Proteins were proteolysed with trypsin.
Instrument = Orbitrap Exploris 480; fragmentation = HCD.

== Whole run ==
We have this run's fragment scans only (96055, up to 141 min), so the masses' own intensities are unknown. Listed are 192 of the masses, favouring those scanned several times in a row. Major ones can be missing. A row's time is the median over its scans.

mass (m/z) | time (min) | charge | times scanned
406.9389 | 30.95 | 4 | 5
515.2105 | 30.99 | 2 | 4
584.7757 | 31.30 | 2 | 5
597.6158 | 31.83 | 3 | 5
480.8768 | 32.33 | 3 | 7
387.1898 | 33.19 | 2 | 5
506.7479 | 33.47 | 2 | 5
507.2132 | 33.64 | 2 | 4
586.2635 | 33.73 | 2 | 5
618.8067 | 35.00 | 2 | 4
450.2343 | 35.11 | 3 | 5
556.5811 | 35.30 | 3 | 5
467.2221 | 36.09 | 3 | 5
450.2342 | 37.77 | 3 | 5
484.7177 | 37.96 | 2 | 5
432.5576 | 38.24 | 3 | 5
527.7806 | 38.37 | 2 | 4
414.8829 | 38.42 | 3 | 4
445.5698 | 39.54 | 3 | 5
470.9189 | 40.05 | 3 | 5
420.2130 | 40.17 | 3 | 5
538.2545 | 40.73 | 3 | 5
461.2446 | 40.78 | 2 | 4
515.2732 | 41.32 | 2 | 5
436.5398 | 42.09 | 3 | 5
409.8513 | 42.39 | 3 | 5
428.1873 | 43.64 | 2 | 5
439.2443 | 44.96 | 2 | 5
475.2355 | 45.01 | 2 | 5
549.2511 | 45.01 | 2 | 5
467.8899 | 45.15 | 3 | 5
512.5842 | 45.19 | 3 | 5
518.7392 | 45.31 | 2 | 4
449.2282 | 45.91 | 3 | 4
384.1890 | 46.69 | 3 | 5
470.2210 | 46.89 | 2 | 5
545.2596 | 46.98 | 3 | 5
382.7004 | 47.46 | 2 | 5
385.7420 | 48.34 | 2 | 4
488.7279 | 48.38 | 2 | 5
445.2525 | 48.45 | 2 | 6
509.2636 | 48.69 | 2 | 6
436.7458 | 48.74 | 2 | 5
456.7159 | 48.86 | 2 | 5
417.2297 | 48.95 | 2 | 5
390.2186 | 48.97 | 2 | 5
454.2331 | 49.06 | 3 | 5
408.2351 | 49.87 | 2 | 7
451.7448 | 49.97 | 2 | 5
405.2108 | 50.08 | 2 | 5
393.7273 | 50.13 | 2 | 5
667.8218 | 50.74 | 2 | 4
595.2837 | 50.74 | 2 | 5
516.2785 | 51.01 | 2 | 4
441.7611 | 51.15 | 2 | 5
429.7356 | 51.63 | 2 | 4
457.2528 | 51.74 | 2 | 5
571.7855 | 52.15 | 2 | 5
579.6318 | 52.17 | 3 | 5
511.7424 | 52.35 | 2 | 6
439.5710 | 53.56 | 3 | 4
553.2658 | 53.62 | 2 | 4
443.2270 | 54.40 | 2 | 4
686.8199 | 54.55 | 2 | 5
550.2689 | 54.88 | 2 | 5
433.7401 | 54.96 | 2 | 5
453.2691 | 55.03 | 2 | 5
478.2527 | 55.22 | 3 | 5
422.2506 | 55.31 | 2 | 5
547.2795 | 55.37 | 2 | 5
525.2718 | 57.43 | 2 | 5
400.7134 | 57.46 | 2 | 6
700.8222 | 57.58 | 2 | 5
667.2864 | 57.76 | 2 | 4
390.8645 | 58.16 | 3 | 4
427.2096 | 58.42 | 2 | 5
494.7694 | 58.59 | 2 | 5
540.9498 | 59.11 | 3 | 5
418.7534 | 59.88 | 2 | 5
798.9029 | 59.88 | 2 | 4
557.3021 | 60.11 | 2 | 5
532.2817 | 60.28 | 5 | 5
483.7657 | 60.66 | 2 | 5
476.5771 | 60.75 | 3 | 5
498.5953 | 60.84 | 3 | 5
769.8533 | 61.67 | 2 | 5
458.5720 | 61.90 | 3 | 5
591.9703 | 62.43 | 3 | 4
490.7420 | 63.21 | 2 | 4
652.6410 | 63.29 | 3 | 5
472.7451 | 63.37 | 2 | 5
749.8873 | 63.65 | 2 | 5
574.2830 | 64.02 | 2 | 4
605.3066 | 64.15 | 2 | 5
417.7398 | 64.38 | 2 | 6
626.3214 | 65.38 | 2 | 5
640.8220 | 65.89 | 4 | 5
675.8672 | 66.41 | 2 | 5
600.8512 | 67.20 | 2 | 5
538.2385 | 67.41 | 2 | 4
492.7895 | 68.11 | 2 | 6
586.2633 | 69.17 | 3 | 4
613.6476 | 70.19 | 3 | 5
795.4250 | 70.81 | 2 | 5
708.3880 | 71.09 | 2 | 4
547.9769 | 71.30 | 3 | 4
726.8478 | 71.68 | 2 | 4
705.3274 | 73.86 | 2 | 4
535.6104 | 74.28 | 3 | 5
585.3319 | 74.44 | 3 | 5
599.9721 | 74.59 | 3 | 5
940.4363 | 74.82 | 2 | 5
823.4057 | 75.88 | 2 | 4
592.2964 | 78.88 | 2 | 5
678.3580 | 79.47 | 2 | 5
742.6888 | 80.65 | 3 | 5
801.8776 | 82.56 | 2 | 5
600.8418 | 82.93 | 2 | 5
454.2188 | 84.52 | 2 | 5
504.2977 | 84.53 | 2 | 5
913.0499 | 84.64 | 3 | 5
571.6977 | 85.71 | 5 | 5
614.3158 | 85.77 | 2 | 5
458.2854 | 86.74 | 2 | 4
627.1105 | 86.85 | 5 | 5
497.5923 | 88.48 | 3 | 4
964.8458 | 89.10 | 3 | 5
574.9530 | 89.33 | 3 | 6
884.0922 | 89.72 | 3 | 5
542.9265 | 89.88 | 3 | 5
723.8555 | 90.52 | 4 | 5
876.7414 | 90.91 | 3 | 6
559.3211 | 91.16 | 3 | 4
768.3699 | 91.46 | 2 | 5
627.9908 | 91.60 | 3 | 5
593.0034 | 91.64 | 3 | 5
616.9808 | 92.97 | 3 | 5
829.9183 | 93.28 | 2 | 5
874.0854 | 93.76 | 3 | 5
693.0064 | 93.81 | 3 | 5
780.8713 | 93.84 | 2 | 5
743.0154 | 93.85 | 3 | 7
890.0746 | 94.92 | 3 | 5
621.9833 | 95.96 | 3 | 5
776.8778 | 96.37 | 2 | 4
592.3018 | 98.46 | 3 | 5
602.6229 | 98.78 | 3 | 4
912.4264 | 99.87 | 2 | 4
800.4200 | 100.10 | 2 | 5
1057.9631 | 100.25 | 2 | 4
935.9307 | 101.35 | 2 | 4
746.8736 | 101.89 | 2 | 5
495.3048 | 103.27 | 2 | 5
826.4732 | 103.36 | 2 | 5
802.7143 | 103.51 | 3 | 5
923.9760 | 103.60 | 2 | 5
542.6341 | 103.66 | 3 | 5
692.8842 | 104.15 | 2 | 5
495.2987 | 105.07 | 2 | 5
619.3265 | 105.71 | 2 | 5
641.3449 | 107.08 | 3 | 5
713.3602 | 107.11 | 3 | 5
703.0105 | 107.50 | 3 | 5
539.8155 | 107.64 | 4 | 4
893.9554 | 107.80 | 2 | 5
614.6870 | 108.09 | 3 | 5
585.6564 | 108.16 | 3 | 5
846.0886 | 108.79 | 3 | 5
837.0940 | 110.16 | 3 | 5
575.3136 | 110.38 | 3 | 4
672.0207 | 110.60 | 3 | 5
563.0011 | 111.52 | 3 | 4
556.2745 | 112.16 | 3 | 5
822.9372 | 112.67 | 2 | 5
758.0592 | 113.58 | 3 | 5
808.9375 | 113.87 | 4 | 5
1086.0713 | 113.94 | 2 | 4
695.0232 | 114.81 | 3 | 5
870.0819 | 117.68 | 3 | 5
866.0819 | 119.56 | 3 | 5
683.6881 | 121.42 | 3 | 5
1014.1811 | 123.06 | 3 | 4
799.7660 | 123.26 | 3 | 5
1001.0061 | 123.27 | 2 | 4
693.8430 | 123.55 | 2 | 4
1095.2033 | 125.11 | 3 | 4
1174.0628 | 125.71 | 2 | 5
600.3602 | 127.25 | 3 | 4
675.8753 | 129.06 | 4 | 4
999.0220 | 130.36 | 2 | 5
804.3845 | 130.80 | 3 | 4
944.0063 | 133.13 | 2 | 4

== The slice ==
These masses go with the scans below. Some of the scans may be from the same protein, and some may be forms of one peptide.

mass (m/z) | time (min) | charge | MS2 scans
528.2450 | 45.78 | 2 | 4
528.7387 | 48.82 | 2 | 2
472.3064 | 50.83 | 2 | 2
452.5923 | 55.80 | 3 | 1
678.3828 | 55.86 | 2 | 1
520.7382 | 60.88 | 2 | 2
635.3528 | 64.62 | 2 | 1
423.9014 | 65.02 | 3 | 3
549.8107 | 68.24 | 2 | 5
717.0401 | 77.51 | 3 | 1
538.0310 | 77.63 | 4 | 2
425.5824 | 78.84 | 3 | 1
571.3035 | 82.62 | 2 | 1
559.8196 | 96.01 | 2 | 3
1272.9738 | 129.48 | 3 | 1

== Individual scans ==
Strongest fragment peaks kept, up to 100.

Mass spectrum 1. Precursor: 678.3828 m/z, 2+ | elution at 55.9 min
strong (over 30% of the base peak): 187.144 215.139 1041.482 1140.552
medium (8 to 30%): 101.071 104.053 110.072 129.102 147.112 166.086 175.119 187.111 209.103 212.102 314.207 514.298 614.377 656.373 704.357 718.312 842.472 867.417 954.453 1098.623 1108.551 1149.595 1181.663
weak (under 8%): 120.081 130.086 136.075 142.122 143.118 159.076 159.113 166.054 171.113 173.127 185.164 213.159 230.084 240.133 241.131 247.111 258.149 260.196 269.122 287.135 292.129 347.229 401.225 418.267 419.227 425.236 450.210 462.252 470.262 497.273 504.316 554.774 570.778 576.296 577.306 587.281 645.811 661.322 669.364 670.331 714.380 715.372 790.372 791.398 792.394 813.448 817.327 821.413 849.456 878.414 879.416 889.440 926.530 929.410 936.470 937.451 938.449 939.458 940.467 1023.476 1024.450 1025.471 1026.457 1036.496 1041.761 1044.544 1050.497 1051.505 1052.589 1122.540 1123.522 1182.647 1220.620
Putative peptide: TRATLVAEPLER
Confidence in the match: almost certain, 99%
Competing matches: n/a
Protein: DNA-directed RNA polymerase subunit alpha (rpoA, Q1MIB7, Rhizobium johnstonii)
Explained peaks: 175.119: y1, 241.131: b2-NH3, 287.135: y2-NH3, 470.262: b9(2+), 497.273: y4-NH3, 514.298: y4, 714.380: y6, 813.448: y7, 842.472: b8, 926.530: y8, 1098.623: y10, 1181.663: b11
Probable co-eluting peptide: TLVSSYQNDTVK (2+), giving 147.112: y1, 215.139: b2, 314.207: b3, 347.229: y3, 462.252: y4, 576.296: y5, 704.357: y6, 867.417: y7, 954.453: y8, 1041.482: y9, 1140.552: y10

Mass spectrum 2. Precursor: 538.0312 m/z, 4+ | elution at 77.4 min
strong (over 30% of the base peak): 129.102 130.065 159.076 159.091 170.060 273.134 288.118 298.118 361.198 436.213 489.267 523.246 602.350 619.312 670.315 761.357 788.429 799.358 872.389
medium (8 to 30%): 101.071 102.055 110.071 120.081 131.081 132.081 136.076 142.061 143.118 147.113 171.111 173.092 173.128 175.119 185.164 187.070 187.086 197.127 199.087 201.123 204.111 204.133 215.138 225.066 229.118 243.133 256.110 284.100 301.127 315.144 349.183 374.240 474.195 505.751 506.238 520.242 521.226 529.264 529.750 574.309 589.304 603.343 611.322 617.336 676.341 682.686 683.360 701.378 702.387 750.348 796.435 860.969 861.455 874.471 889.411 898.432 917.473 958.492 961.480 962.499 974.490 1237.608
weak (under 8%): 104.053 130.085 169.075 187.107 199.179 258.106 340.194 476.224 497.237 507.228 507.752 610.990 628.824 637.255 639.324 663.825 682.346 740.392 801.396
Putative peptide: NWQELIKPNKVEFSSSSR
Confidence in the match: almost certain, 99%
Competing matches: n/a
Protein: DNA-directed RNA polymerase subunit alpha (rpoA, Q1MIB7, Rhizobium johnstonii)
Explained peaks: 101.071: imm Q, 102.055: imm E, 120.081: imm F, 159.091: imm W, 175.119: y1, 273.134: a2, 284.100: b2-NH3, 301.127: b2, 349.183: y3, 436.213: y4, 523.246: y5, 574.309: y15(3+), 617.336: b10-H2O(2+), 619.312: y11(2+), 670.315: y6, 683.360: y12(2+), 740.392: b12(2+), 796.435: y14(2+), 799.358: y7, 860.969: y15(2+), 898.432: y8, 1237.608: y11
Probable co-eluting peptide: TGEWIDGIGK (2+), giving 147.113: y1, 159.076: b2, 204.133: y2, 288.118: b3, 374.240: y4, 474.195: b4, 489.267: y5, 602.350: y6, 788.429: y7, 917.473: y8, 974.490: y9

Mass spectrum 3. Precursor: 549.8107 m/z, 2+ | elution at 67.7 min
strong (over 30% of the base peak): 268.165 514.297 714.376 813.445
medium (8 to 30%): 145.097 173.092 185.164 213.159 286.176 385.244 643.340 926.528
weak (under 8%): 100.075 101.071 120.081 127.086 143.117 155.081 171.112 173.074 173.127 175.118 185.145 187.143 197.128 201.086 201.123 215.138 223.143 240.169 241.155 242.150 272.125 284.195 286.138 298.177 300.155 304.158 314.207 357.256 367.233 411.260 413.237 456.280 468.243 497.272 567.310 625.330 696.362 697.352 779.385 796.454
Relative to scan 1, the neutral mass is about 257.14 Da lighter. The peaks in common include that scan's y1, y4, y6, y7 and y8.
Putative peptide: ATLVAEPLER
Confidence in the match: almost certain, 99%
Competing matches: n/a
Protein: DNA-directed RNA polymerase subunit alpha (rpoA, Q1MIB7, Rhizobium johnstonii)
Explained peaks: 143.117: VA-CO internal, 145.097: a2, 155.081: b2-H2O, 171.112: VA internal, 173.092: b2, 175.118: y1, 185.164: LV-CO internal, 187.143: TL-CO internal, 197.128: TL-H2O internal, 201.086: AE internal, 213.159: LV internal, 215.138: TL internal, 268.165: b3-H2O, 284.195: LVA internal, 286.176: b3, 300.155: VAE internal, 304.158: y2, 314.207: TLV internal, 367.233: b4-H2O, 385.244: b4, 413.237: LVAE internal, 456.280: b5, 497.272: y4-NH3, 514.297: y4, 567.310: b6-H2O, 625.330: y5-H2O, 643.340: y5, 696.362: y6-H2O, 697.352: y6-NH3, 714.376: y6, 813.445: y7, 926.528: y8

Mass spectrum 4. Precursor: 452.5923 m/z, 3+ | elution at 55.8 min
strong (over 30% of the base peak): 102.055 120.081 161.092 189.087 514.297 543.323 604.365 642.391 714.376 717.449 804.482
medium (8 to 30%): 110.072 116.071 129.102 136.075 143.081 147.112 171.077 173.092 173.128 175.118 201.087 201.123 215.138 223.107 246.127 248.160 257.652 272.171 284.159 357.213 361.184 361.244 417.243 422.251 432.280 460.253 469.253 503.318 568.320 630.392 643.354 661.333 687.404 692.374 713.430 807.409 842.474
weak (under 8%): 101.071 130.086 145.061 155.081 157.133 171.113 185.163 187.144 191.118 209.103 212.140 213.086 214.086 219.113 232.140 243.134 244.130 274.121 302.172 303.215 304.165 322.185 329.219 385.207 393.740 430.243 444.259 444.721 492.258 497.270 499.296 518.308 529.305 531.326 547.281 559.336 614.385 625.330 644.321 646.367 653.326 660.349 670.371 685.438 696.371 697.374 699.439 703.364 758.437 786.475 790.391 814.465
The same neutral mass as scan 1, at another charge and at about the same time. Recurring here: scan 1's b8, y1, y4 and y6.
Putative peptide: TRATLVAEPLER
Confidence in the match: almost certain, 98%
Competing matches: n/a
Protein: DNA-directed RNA polymerase subunit alpha (rpoA, Q1MIB7, Rhizobium johnstonii)
Explained peaks: 102.055: imm E, 175.118: y1, 257.652: y4(2+), 272.171: b5(2+), 304.165: y2, 357.213: b7(2+), 417.243: y3, 430.243: b4, 497.270: y4-NH3, 514.297: y4, 543.323: b5, 625.330: y5-H2O, 642.391: b6, 685.438: a7, 696.371: y6-H2O, 713.430: b7, 714.376: y6, 842.474: b8
Probable co-eluting peptide: TSLTAAITK (2+), giving 147.112: y1, 189.087: b2, 248.160: y2, 302.172: b3, 361.244: y3, 432.280: y4, 503.318: y5, 604.365: y6, 717.449: y7, 804.482: y8

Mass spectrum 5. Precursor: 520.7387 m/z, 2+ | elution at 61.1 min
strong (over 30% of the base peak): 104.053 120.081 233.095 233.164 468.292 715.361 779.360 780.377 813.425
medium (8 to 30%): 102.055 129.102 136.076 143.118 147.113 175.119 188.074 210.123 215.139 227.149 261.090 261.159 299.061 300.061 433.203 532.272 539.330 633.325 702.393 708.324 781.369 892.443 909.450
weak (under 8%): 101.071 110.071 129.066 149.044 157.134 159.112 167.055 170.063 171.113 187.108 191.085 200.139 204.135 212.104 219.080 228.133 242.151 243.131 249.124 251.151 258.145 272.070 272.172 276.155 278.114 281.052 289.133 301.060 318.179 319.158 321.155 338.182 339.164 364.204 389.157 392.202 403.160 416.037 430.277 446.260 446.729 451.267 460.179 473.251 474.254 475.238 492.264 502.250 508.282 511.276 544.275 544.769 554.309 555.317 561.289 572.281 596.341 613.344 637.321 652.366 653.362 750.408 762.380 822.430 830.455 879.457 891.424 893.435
Putative peptide: MEFTVNN[Deamidated]GK
Confidence in the match: more likely than not, 80%
Competing matches: MEFTVN[Deamidated]NGK - less likely, 20%
Localization is not certain.
Protein: DNA-directed RNA polymerase subunit alpha (rpoA, Q1MIB7, Rhizobium johnstonii)
Explained peaks (best match): 102.055: imm E, 104.053: imm M, 120.081: imm F, 129.102: y1-H2O, 147.113: y1, 187.108: y2-NH3, 204.135: y2, 233.095: a2, 261.090: b2, 319.158: y3, 433.203: y4, 532.272: y5, 633.325: y6, 762.380: y7-H2O, 780.377: y7, 891.424: y8-H2O

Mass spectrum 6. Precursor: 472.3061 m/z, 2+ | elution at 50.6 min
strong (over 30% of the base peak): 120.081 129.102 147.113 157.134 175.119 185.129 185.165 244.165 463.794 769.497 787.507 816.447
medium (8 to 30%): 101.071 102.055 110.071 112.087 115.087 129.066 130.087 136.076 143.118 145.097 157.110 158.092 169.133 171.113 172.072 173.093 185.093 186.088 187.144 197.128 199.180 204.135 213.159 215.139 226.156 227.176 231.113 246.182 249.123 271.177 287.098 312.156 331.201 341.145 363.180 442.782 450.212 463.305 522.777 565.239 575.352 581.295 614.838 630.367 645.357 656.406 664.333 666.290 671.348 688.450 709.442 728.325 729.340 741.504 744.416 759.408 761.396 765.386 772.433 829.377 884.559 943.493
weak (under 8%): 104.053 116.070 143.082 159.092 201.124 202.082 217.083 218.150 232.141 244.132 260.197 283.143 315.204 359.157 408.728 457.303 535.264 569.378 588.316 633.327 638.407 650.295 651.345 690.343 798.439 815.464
Putative peptide: RVLLSSLR
Confidence in the match: almost certain, 98%
Competing matches: n/a
Protein: DNA-directed RNA polymerase subunit alpha (rpoA, Q1MIB7, Rhizobium johnstonii)
Explained peaks: 112.087: imm R-NH3, 157.110: y1-H2O, 158.092: y1-NH3, 175.119: y1, 271.177: y2-NH3, 463.305: precursor-H2O(2+), 463.794: precursor-NH3(2+), 569.378: b5, 575.352: y5, 656.406: b6, 741.504: a7, 769.497: b7, 787.507: y7

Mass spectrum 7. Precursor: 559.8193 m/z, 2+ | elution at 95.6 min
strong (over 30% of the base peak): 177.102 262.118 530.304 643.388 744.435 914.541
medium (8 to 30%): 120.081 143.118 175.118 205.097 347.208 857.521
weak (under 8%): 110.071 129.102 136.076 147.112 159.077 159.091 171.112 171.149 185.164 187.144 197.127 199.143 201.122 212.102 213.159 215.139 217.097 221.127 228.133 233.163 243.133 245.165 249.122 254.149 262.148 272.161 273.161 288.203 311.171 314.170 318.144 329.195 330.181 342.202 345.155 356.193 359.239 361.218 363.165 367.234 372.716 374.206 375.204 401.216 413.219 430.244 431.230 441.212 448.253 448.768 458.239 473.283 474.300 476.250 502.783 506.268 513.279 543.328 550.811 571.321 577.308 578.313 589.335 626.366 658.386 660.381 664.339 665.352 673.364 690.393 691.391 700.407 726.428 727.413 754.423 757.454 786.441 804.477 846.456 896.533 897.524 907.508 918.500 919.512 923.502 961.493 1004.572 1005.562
Putative peptide: GFGLTLGNALR
Confidence in the match: almost certain, 99%
Competing matches: n/a
Protein: DNA-directed RNA polymerase subunit alpha (rpoA, Q1MIB7, Rhizobium johnstonii)
Explained peaks: 120.081: imm F, 143.118: GL-CO internal, 171.112: GL internal, 175.118: y1, 177.102: a2, 187.144: LT-CO internal, 197.127: LT-H2O internal, 205.097: b2, 215.139: LT internal, 254.149: GLT-H2O internal, 262.118: b3, 272.161: GLT internal, 288.203: y2, 347.208: a4, 356.193: LGNA internal, 359.239: y3, 375.204: b4, 448.253: a5, 448.768: y9-H2O(2+), 458.239: b5-H2O, 473.283: y4, 476.250: b5, 513.279: y5-NH3, 530.304: y5, 550.811: precursor-H2O(2+), 571.321: b6-H2O, 589.335: b6, 626.366: y6-NH3, 643.388: y6, 726.428: y7-H2O, 727.413: y7-NH3, 744.435: y7, 857.521: y8, 896.533: y9-H2O, 914.541: y9
Probable co-eluting peptide: TGDWWLVSR (2+), giving 159.077: b2, 361.218: y3, 474.300: y4, 660.381: y5, 846.456: y6, 961.493: y7

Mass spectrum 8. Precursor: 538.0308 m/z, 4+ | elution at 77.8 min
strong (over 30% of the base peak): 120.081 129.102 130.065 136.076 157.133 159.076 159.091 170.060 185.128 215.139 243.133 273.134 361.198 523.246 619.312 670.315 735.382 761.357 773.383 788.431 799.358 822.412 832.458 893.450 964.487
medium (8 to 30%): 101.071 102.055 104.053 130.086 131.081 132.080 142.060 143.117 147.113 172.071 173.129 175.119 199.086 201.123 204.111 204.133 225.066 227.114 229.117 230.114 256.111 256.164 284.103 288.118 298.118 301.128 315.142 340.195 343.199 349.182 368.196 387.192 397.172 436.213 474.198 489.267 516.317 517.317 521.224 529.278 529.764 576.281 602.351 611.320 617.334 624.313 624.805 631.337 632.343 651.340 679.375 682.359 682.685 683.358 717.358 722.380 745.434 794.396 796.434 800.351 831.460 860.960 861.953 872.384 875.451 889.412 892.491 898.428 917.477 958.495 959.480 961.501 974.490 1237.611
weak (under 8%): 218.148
Same precursor as scan 2 and at about the same time. Recurring here: scan 2's y6, y7, y8, y11, y11(2+), y12(2+), y14(2+) and y15(2+).
Putative peptide: NWQELIKPNKVEFSSSSR
Confidence in the match: almost certain, 99%
Competing matches: n/a
Protein: DNA-directed RNA polymerase subunit alpha (rpoA, Q1MIB7, Rhizobium johnstonii)
Explained peaks: 101.071: imm Q, 102.055: imm E, 120.081: imm F, 159.091: imm W, 175.119: y1, 273.134: a2, 284.103: b2-NH3, 301.128: b2, 340.195: KPN internal, 349.182: y3, 436.213: y4, 523.246: y5, 617.334: b10-H2O(2+), 619.312: y11(2+), 670.315: y6, 683.358: y12(2+), 796.434: y14(2+), 799.358: y7, 860.960: y15(2+), 898.428: y8, 1237.611: y11
Probable co-eluting peptide: TGEWIDGIGK (2+), giving 147.113: y1, 159.076: b2, 204.133: y2, 288.118: b3, 474.198: b4, 489.267: y5, 602.351: y6, 788.431: y7, 974.490: y9

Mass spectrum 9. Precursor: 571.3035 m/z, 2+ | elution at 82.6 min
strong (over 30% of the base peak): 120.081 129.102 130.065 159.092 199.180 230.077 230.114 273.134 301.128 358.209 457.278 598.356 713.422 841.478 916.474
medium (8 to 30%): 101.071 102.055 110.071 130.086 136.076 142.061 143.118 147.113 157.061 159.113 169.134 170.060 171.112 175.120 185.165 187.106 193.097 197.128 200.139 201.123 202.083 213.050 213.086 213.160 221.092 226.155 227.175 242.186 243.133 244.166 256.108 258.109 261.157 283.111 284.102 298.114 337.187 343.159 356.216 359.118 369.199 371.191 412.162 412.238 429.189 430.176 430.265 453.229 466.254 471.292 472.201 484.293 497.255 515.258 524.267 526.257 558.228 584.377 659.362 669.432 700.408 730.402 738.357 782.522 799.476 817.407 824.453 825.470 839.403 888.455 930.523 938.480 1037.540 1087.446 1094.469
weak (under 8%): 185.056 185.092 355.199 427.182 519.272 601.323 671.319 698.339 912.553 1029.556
Putative peptide: NWQELIKPN
Confidence in the match: almost certain, 99%
Competing matches: n/a
Protein: DNA-directed RNA polymerase subunit alpha (rpoA, Q1MIB7, Rhizobium johnstonii)
Explained peaks: 101.071: imm Q, 102.055: imm E, 159.092: imm W, 213.086: y2-NH3, 230.114: y2, 273.134: a2, 284.102: b2-NH3, 301.128: b2, 356.216: ELI internal, 358.209: y3, 371.191: QEL internal, 412.162: b3-NH3, 412.238: y7-H2O(2+), 429.189: b3, 471.292: y4, 558.228: b4, 584.377: y5, 671.319: b5, 713.422: y6, 824.453: y7-NH3, 841.478: y7

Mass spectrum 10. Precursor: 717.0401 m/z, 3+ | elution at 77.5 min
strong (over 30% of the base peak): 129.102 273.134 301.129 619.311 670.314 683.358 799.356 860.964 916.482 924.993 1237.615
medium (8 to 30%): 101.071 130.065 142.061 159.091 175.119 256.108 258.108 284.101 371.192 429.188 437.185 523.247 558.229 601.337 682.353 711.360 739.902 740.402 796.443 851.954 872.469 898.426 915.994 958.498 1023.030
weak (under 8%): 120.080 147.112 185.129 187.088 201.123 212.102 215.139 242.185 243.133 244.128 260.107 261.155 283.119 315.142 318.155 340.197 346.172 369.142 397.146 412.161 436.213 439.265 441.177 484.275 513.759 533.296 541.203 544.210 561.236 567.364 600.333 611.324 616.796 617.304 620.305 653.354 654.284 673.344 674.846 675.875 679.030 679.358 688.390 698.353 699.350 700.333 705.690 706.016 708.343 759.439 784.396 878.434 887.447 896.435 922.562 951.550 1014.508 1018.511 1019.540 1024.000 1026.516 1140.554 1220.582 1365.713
The same neutral mass as scan 2, at another charge and at about the same time. The peaks in common include that scan's y6, y7, y8, y11, y11(2+), y12(2+), y14(2+) and y15(2+).
Putative peptide: NWQELIKPNKVEFSSSSR
Confidence in the match: almost certain, 99%
Competing matches: n/a
Protein: DNA-directed RNA polymerase subunit alpha (rpoA, Q1MIB7, Rhizobium johnstonii)
Explained peaks: 101.071: imm Q, 120.080: imm F, 159.091: imm W, 175.119: y1, 212.102: PN internal, 215.139: EL-CO internal, 242.185: IK internal, 243.133: EL internal, 258.108: QE internal, 273.134: a2, 283.119: b2-H2O, 284.101: b2-NH3, 301.129: b2, 315.142: WQ internal, 340.197: KPN internal, 371.192: QEL internal, 412.161: b3-NH3, 429.188: b3, 436.213: y4, 439.265: PNKV internal, 484.275: QELI internal, 513.759: y9(2+), 523.247: y5, 541.203: b4-NH3, 558.229: b4, 619.311: y11(2+), 654.284: b5-NH3, 670.314: y6, 674.846: y12-NH3(2+), 675.875: b11(2+), 683.358: y12(2+), 711.360: precursor-NH3(3+), 739.902: y13(2+), 740.402: b12(2+), 784.396: b6, 796.443: y14(2+), 799.356: y7, 851.954: y15-H2O(2+), 860.964: y15(2+), 898.426: y8, 915.994: y16-H2O(2+), 916.482: y16-NH3(2+), 924.993: y16(2+), 1026.516: y9, 1140.554: y10, 1220.582: y11-NH3, 1237.615: y11, 1365.713: y12

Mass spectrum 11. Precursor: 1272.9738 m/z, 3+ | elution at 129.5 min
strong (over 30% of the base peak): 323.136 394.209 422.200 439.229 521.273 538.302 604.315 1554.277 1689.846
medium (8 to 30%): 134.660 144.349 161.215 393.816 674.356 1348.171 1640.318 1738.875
Putative peptide: QGPGVVTAGDIQTVGDIEILN[Deamidated]PEHVIC[Carbamidomethyl]TLDEGAEIR
Confidence in the match: about even, 50%
Competing matches: QGPGVVTAGDIQ[Deamidated]TVGDIEILNPEHVIC[Carbamidomethyl]TLDEGAEIR - less likely, 5%
Localization is not certain.
Protein: DNA-directed RNA polymerase subunit alpha (rpoA, Q1MIB7, Rhizobium johnstonii), if the peptide is right
Explained peaks (best match): 323.136: b4-NH3, 422.200: b5-NH3, 439.229: b5, 521.273: b6-NH3, 538.302: b6, 674.356: y6, 1554.277: y28(2+), 1640.318: y30(2+), 1689.846: y31(2+), 1738.875: y15

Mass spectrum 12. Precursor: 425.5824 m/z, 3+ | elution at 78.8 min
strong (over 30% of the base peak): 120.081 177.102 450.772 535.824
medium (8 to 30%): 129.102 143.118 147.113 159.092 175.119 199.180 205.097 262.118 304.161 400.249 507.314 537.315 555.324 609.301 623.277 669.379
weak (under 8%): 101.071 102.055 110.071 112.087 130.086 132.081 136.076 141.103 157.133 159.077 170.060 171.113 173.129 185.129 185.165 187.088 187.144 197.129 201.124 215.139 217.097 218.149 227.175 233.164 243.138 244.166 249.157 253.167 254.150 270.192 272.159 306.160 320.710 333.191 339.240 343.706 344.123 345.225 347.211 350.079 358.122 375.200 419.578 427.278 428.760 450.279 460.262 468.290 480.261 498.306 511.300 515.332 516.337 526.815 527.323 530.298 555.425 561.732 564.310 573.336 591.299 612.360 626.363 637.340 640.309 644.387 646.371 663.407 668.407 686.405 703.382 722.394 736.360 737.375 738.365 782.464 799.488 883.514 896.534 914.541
Relative to scan 7, the neutral mass is about 156.10 Da heavier. The peaks in common include scan 7's b2, b3, b4 and y1. Moved by the same mass: that scan's y5 to 686.405 (y6 here), y6 to 799.488 (y7 here).
Putative peptide: GFGLTLGNALRR
Confidence in the match: almost certain, 99%
Competing matches: n/a
Protein: DNA-directed RNA polymerase subunit alpha (rpoA, Q1MIB7, Rhizobium johnstonii)
Explained peaks: 112.087: imm R-NH3, 120.081: imm F, 143.118: GL-CO internal, 157.133: AL-CO internal, 171.113: GL internal, 175.119: y1, 177.102: a2, 185.129: AL internal, 187.088: b2-H2O, 187.144: LT-CO internal, 197.129: LT-H2O internal, 205.097: b2, 215.139: LT internal, 254.150: GLT-H2O internal, 262.118: b3, 270.192: LR internal, 272.159: GLT internal, 343.706: y6(2+), 375.200: b4, 400.249: y7(2+), 419.578: precursor-H2O(3+), 427.278: y3-NH3, 450.772: y8(2+), 507.314: y9(2+), 526.815: y10-H2O(2+), 535.824: y10(2+), 612.360: y5-NH3, 669.379: y6-NH3, 686.405: y6, 782.464: y7-NH3, 799.488: y7, 883.514: y8-NH3

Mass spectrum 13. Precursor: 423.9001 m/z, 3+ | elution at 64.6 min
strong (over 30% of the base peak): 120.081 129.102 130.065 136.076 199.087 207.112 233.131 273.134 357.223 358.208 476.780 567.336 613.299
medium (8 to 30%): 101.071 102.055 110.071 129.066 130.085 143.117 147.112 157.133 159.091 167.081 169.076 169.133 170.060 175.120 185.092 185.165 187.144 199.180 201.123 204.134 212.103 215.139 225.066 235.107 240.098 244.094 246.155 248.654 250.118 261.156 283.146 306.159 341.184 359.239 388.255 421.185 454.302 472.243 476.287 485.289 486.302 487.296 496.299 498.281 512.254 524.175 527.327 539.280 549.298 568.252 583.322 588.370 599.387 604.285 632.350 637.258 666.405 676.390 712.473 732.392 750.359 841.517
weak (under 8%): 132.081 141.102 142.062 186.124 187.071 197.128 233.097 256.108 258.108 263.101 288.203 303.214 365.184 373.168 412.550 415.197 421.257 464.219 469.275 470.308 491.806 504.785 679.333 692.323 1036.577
Relative to scan 9, the neutral mass is about 128.09 Da heavier. Moved by the same mass: scan 9's y2 to 358.208 (y3 here), y3 to 486.302 (y4 here), y4 to 599.387 (y5 here), y5 to 712.473 (y6 here), y6 to 841.517 (y7 here).
Putative peptide: NWQELIKPNK
Confidence in the match: highly likely, 90%
Competing matches: n/a
Protein: DNA-directed RNA polymerase subunit alpha (rpoA, Q1MIB7, Rhizobium johnstonii)
Explained peaks: 101.071: imm Q, 102.055: imm E, 129.102: y1-H2O, 130.085: y1-NH3, 147.112: y1, 159.091: imm W, 261.156: y2, 273.134: a2, 341.184: y3-NH3, 358.208: y3, 421.257: y7(2+), 469.275: y4-NH3, 476.287: y8-H2O(2+), 476.780: y8-NH3(2+), 485.289: y8(2+), 486.302: y4, 599.387: y5, 712.473: y6, 841.517: y7
Probable co-eluting peptide: M[Oxidation]IENVVAHLAR (3+), giving 175.120: y1, 246.155: y2, 359.239: y3, 496.299: y4, 567.336: y5, 666.405: y6

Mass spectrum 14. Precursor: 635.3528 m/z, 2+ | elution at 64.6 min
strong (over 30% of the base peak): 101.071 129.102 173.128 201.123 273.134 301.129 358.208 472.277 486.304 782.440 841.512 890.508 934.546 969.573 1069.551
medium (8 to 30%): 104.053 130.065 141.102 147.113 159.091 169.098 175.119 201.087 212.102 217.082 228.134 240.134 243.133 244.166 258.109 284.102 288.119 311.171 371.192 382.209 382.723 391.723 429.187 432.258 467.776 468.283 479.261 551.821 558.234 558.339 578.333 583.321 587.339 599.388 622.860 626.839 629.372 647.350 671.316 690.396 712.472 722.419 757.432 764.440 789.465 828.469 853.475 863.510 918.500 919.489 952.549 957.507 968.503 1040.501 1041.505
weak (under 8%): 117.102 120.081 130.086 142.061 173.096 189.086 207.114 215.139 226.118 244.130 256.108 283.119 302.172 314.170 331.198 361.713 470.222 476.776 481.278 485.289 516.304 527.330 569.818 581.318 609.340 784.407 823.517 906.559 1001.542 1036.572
The same neutral mass as scan 13, in a different charge state and at about the same time. The peaks in common include that scan's y1, y3, y4, y5, y6, y7 and y8(2+).
Putative peptide: NWQELIKPNK
Confidence in the match: almost certain, 99%
Competing matches: n/a
Protein: DNA-directed RNA polymerase subunit alpha (rpoA, Q1MIB7, Rhizobium johnstonii)
Explained peaks: 101.071: imm Q, 129.102: y1-H2O, 130.086: y1-NH3, 147.113: y1, 159.091: imm W, 244.130: y2-NH3, 273.134: a2, 283.119: b2-H2O, 284.102: b2-NH3, 301.129: b2, 358.208: y3, 371.192: QEL internal, 429.187: b3, 476.776: y8-NH3(2+), 485.289: y8(2+), 486.304: y4, 558.234: b4, 569.818: y9-NH3(2+), 578.333: y9(2+), 599.388: y5, 626.839: precursor-NH3(2+), 671.316: b5, 712.472: y6, 784.407: b6, 841.512: y7, 952.549: y8-NH3, 969.573: y8
Probable co-eluting peptide: SITDAPNVPVEK (2+), giving 201.123: b2, 302.172: b3, 472.277: y4, 782.440: y7, 853.475: y8, 968.503: y9, 1069.551: y10

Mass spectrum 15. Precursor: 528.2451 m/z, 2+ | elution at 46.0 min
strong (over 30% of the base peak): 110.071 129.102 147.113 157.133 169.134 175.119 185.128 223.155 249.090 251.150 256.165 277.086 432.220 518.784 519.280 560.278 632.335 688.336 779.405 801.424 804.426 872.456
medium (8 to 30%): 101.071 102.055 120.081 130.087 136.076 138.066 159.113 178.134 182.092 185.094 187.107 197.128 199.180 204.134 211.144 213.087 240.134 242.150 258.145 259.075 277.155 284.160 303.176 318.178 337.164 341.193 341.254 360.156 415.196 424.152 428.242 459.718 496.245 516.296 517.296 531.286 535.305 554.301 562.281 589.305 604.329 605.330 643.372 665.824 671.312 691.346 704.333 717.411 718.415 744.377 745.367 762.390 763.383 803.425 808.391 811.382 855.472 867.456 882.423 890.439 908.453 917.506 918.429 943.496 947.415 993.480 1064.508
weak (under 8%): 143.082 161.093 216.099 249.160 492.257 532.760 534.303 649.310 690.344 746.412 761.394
Putative peptide: M[Oxidation]EFTVNNGK
Confidence in the match: almost certain, 99%
Competing matches: n/a
Protein: DNA-directed RNA polymerase subunit alpha (rpoA, Q1MIB7, Rhizobium johnstonii)
Explained peaks: 102.055: imm E, 120.081: imm F, 129.102: y1-H2O, 130.087: y1-NH3, 147.113: y1, 187.107: y2-NH3, 204.134: y2, 213.087: b2-CH4SO, 249.090: a2, 259.075: b2-H2O, 277.086: b2, 318.178: y3, 360.156: b3-CH4SO, 415.196: y4-NH3, 424.152: b3, 432.220: y4, 496.245: precursor-CH4SO(2+), 531.286: y5, 632.335: y6, 761.394: y7-H2O, 779.405: y7, 890.439: y8-H2O, 908.453: y8
Probable co-eluting peptide: LAAIQGAEQR (2+), giving 175.119: y1, 185.128: b2, 256.165: b3, 303.176: y2, 560.278: y5, 688.336: y6, 801.424: y7, 872.456: y8, 943.496: y9

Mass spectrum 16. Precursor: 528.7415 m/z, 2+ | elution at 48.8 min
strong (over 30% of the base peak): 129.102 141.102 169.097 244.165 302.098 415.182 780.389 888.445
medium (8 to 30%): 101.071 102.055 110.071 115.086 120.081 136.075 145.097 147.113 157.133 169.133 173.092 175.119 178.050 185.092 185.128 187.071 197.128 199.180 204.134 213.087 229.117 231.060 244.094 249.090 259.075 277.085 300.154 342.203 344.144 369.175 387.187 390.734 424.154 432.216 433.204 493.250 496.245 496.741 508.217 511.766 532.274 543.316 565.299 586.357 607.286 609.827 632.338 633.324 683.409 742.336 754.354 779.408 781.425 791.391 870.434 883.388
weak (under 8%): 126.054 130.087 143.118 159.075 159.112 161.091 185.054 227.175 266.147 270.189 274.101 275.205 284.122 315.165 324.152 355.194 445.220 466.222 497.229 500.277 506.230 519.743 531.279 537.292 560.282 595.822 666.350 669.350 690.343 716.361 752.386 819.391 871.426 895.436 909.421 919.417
Relative to scan 15, this peptide measures about 0.99 Da heavier. Recurring here: that scan's b2, b3, y1 and y2. Moved by the same mass: scan 15's y4 to 433.204, y5 to 532.274, y6 to 633.324, y7 to 780.389.
Putative peptide: M[Oxidation]EFTVNN[Deamidated]GK
Confidence in the match: more likely than not, 80%
Competing matches: M[Oxidation]EFTVN[Deamidated]NGK - less likely, 5%
Localization is not certain.
Protein: DNA-directed RNA polymerase subunit alpha (rpoA, Q1MIB7, Rhizobium johnstonii)
Explained peaks (best match): 102.055: imm E, 120.081: imm F, 129.102: y1-H2O, 130.087: y1-NH3, 147.113: y1, 204.134: y2, 213.087: b2-CH4SO, 249.090: a2, 259.075: b2-H2O, 277.085: b2, 424.154: b3, 433.204: y4, 496.741: precursor-CH4SO(2+), 532.274: y5, 633.324: y6, 780.389: y7, 909.421: y8

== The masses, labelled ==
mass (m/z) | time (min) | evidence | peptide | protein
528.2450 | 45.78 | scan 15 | M[Oxidation]EFTVNNGK | rpoA
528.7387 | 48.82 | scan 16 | M[Oxidation]EFTVNN[Deamidated]GK (site uncertain) | rpoA
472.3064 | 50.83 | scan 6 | RVLLSSLR | rpoA
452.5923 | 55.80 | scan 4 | TRATLVAEPLER | rpoA
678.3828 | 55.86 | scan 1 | TRATLVAEPLER | rpoA
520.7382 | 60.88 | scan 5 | MEFTVNN[Deamidated]GK (site uncertain) | rpoA
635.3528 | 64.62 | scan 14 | NWQELIKPNK | rpoA
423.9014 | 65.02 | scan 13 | NWQELIKPNK | rpoA
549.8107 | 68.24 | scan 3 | ATLVAEPLER | rpoA
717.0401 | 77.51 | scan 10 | NWQELIKPNKVEFSSSSR | rpoA
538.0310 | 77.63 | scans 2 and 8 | NWQELIKPNKVEFSSSSR | rpoA
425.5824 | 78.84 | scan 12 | GFGLTLGNALRR | rpoA
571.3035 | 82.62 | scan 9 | NWQELIKPN | rpoA
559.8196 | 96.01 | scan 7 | GFGLTLGNALR | rpoA
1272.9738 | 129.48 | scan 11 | QGPGVVTAGDIQTVGDIEILN[Deamidated]PEHVIC[Carbamidomethyl]TLDEGAEIR (uncertain) | rpoA, if the peptide is right

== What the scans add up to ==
- Scans 1, 2, 3, 4, 5, 6, 7, 8, 9, 10, 12, 13, 14, 15 and 16: 9 peptides of DNA-directed RNA polymerase subunit alpha (rpoA, Q1MIB7, Rhizobium johnstonii). These scans cover residues 5-53 and 142-150 of its 336 residues. Scan 11 may belong here too.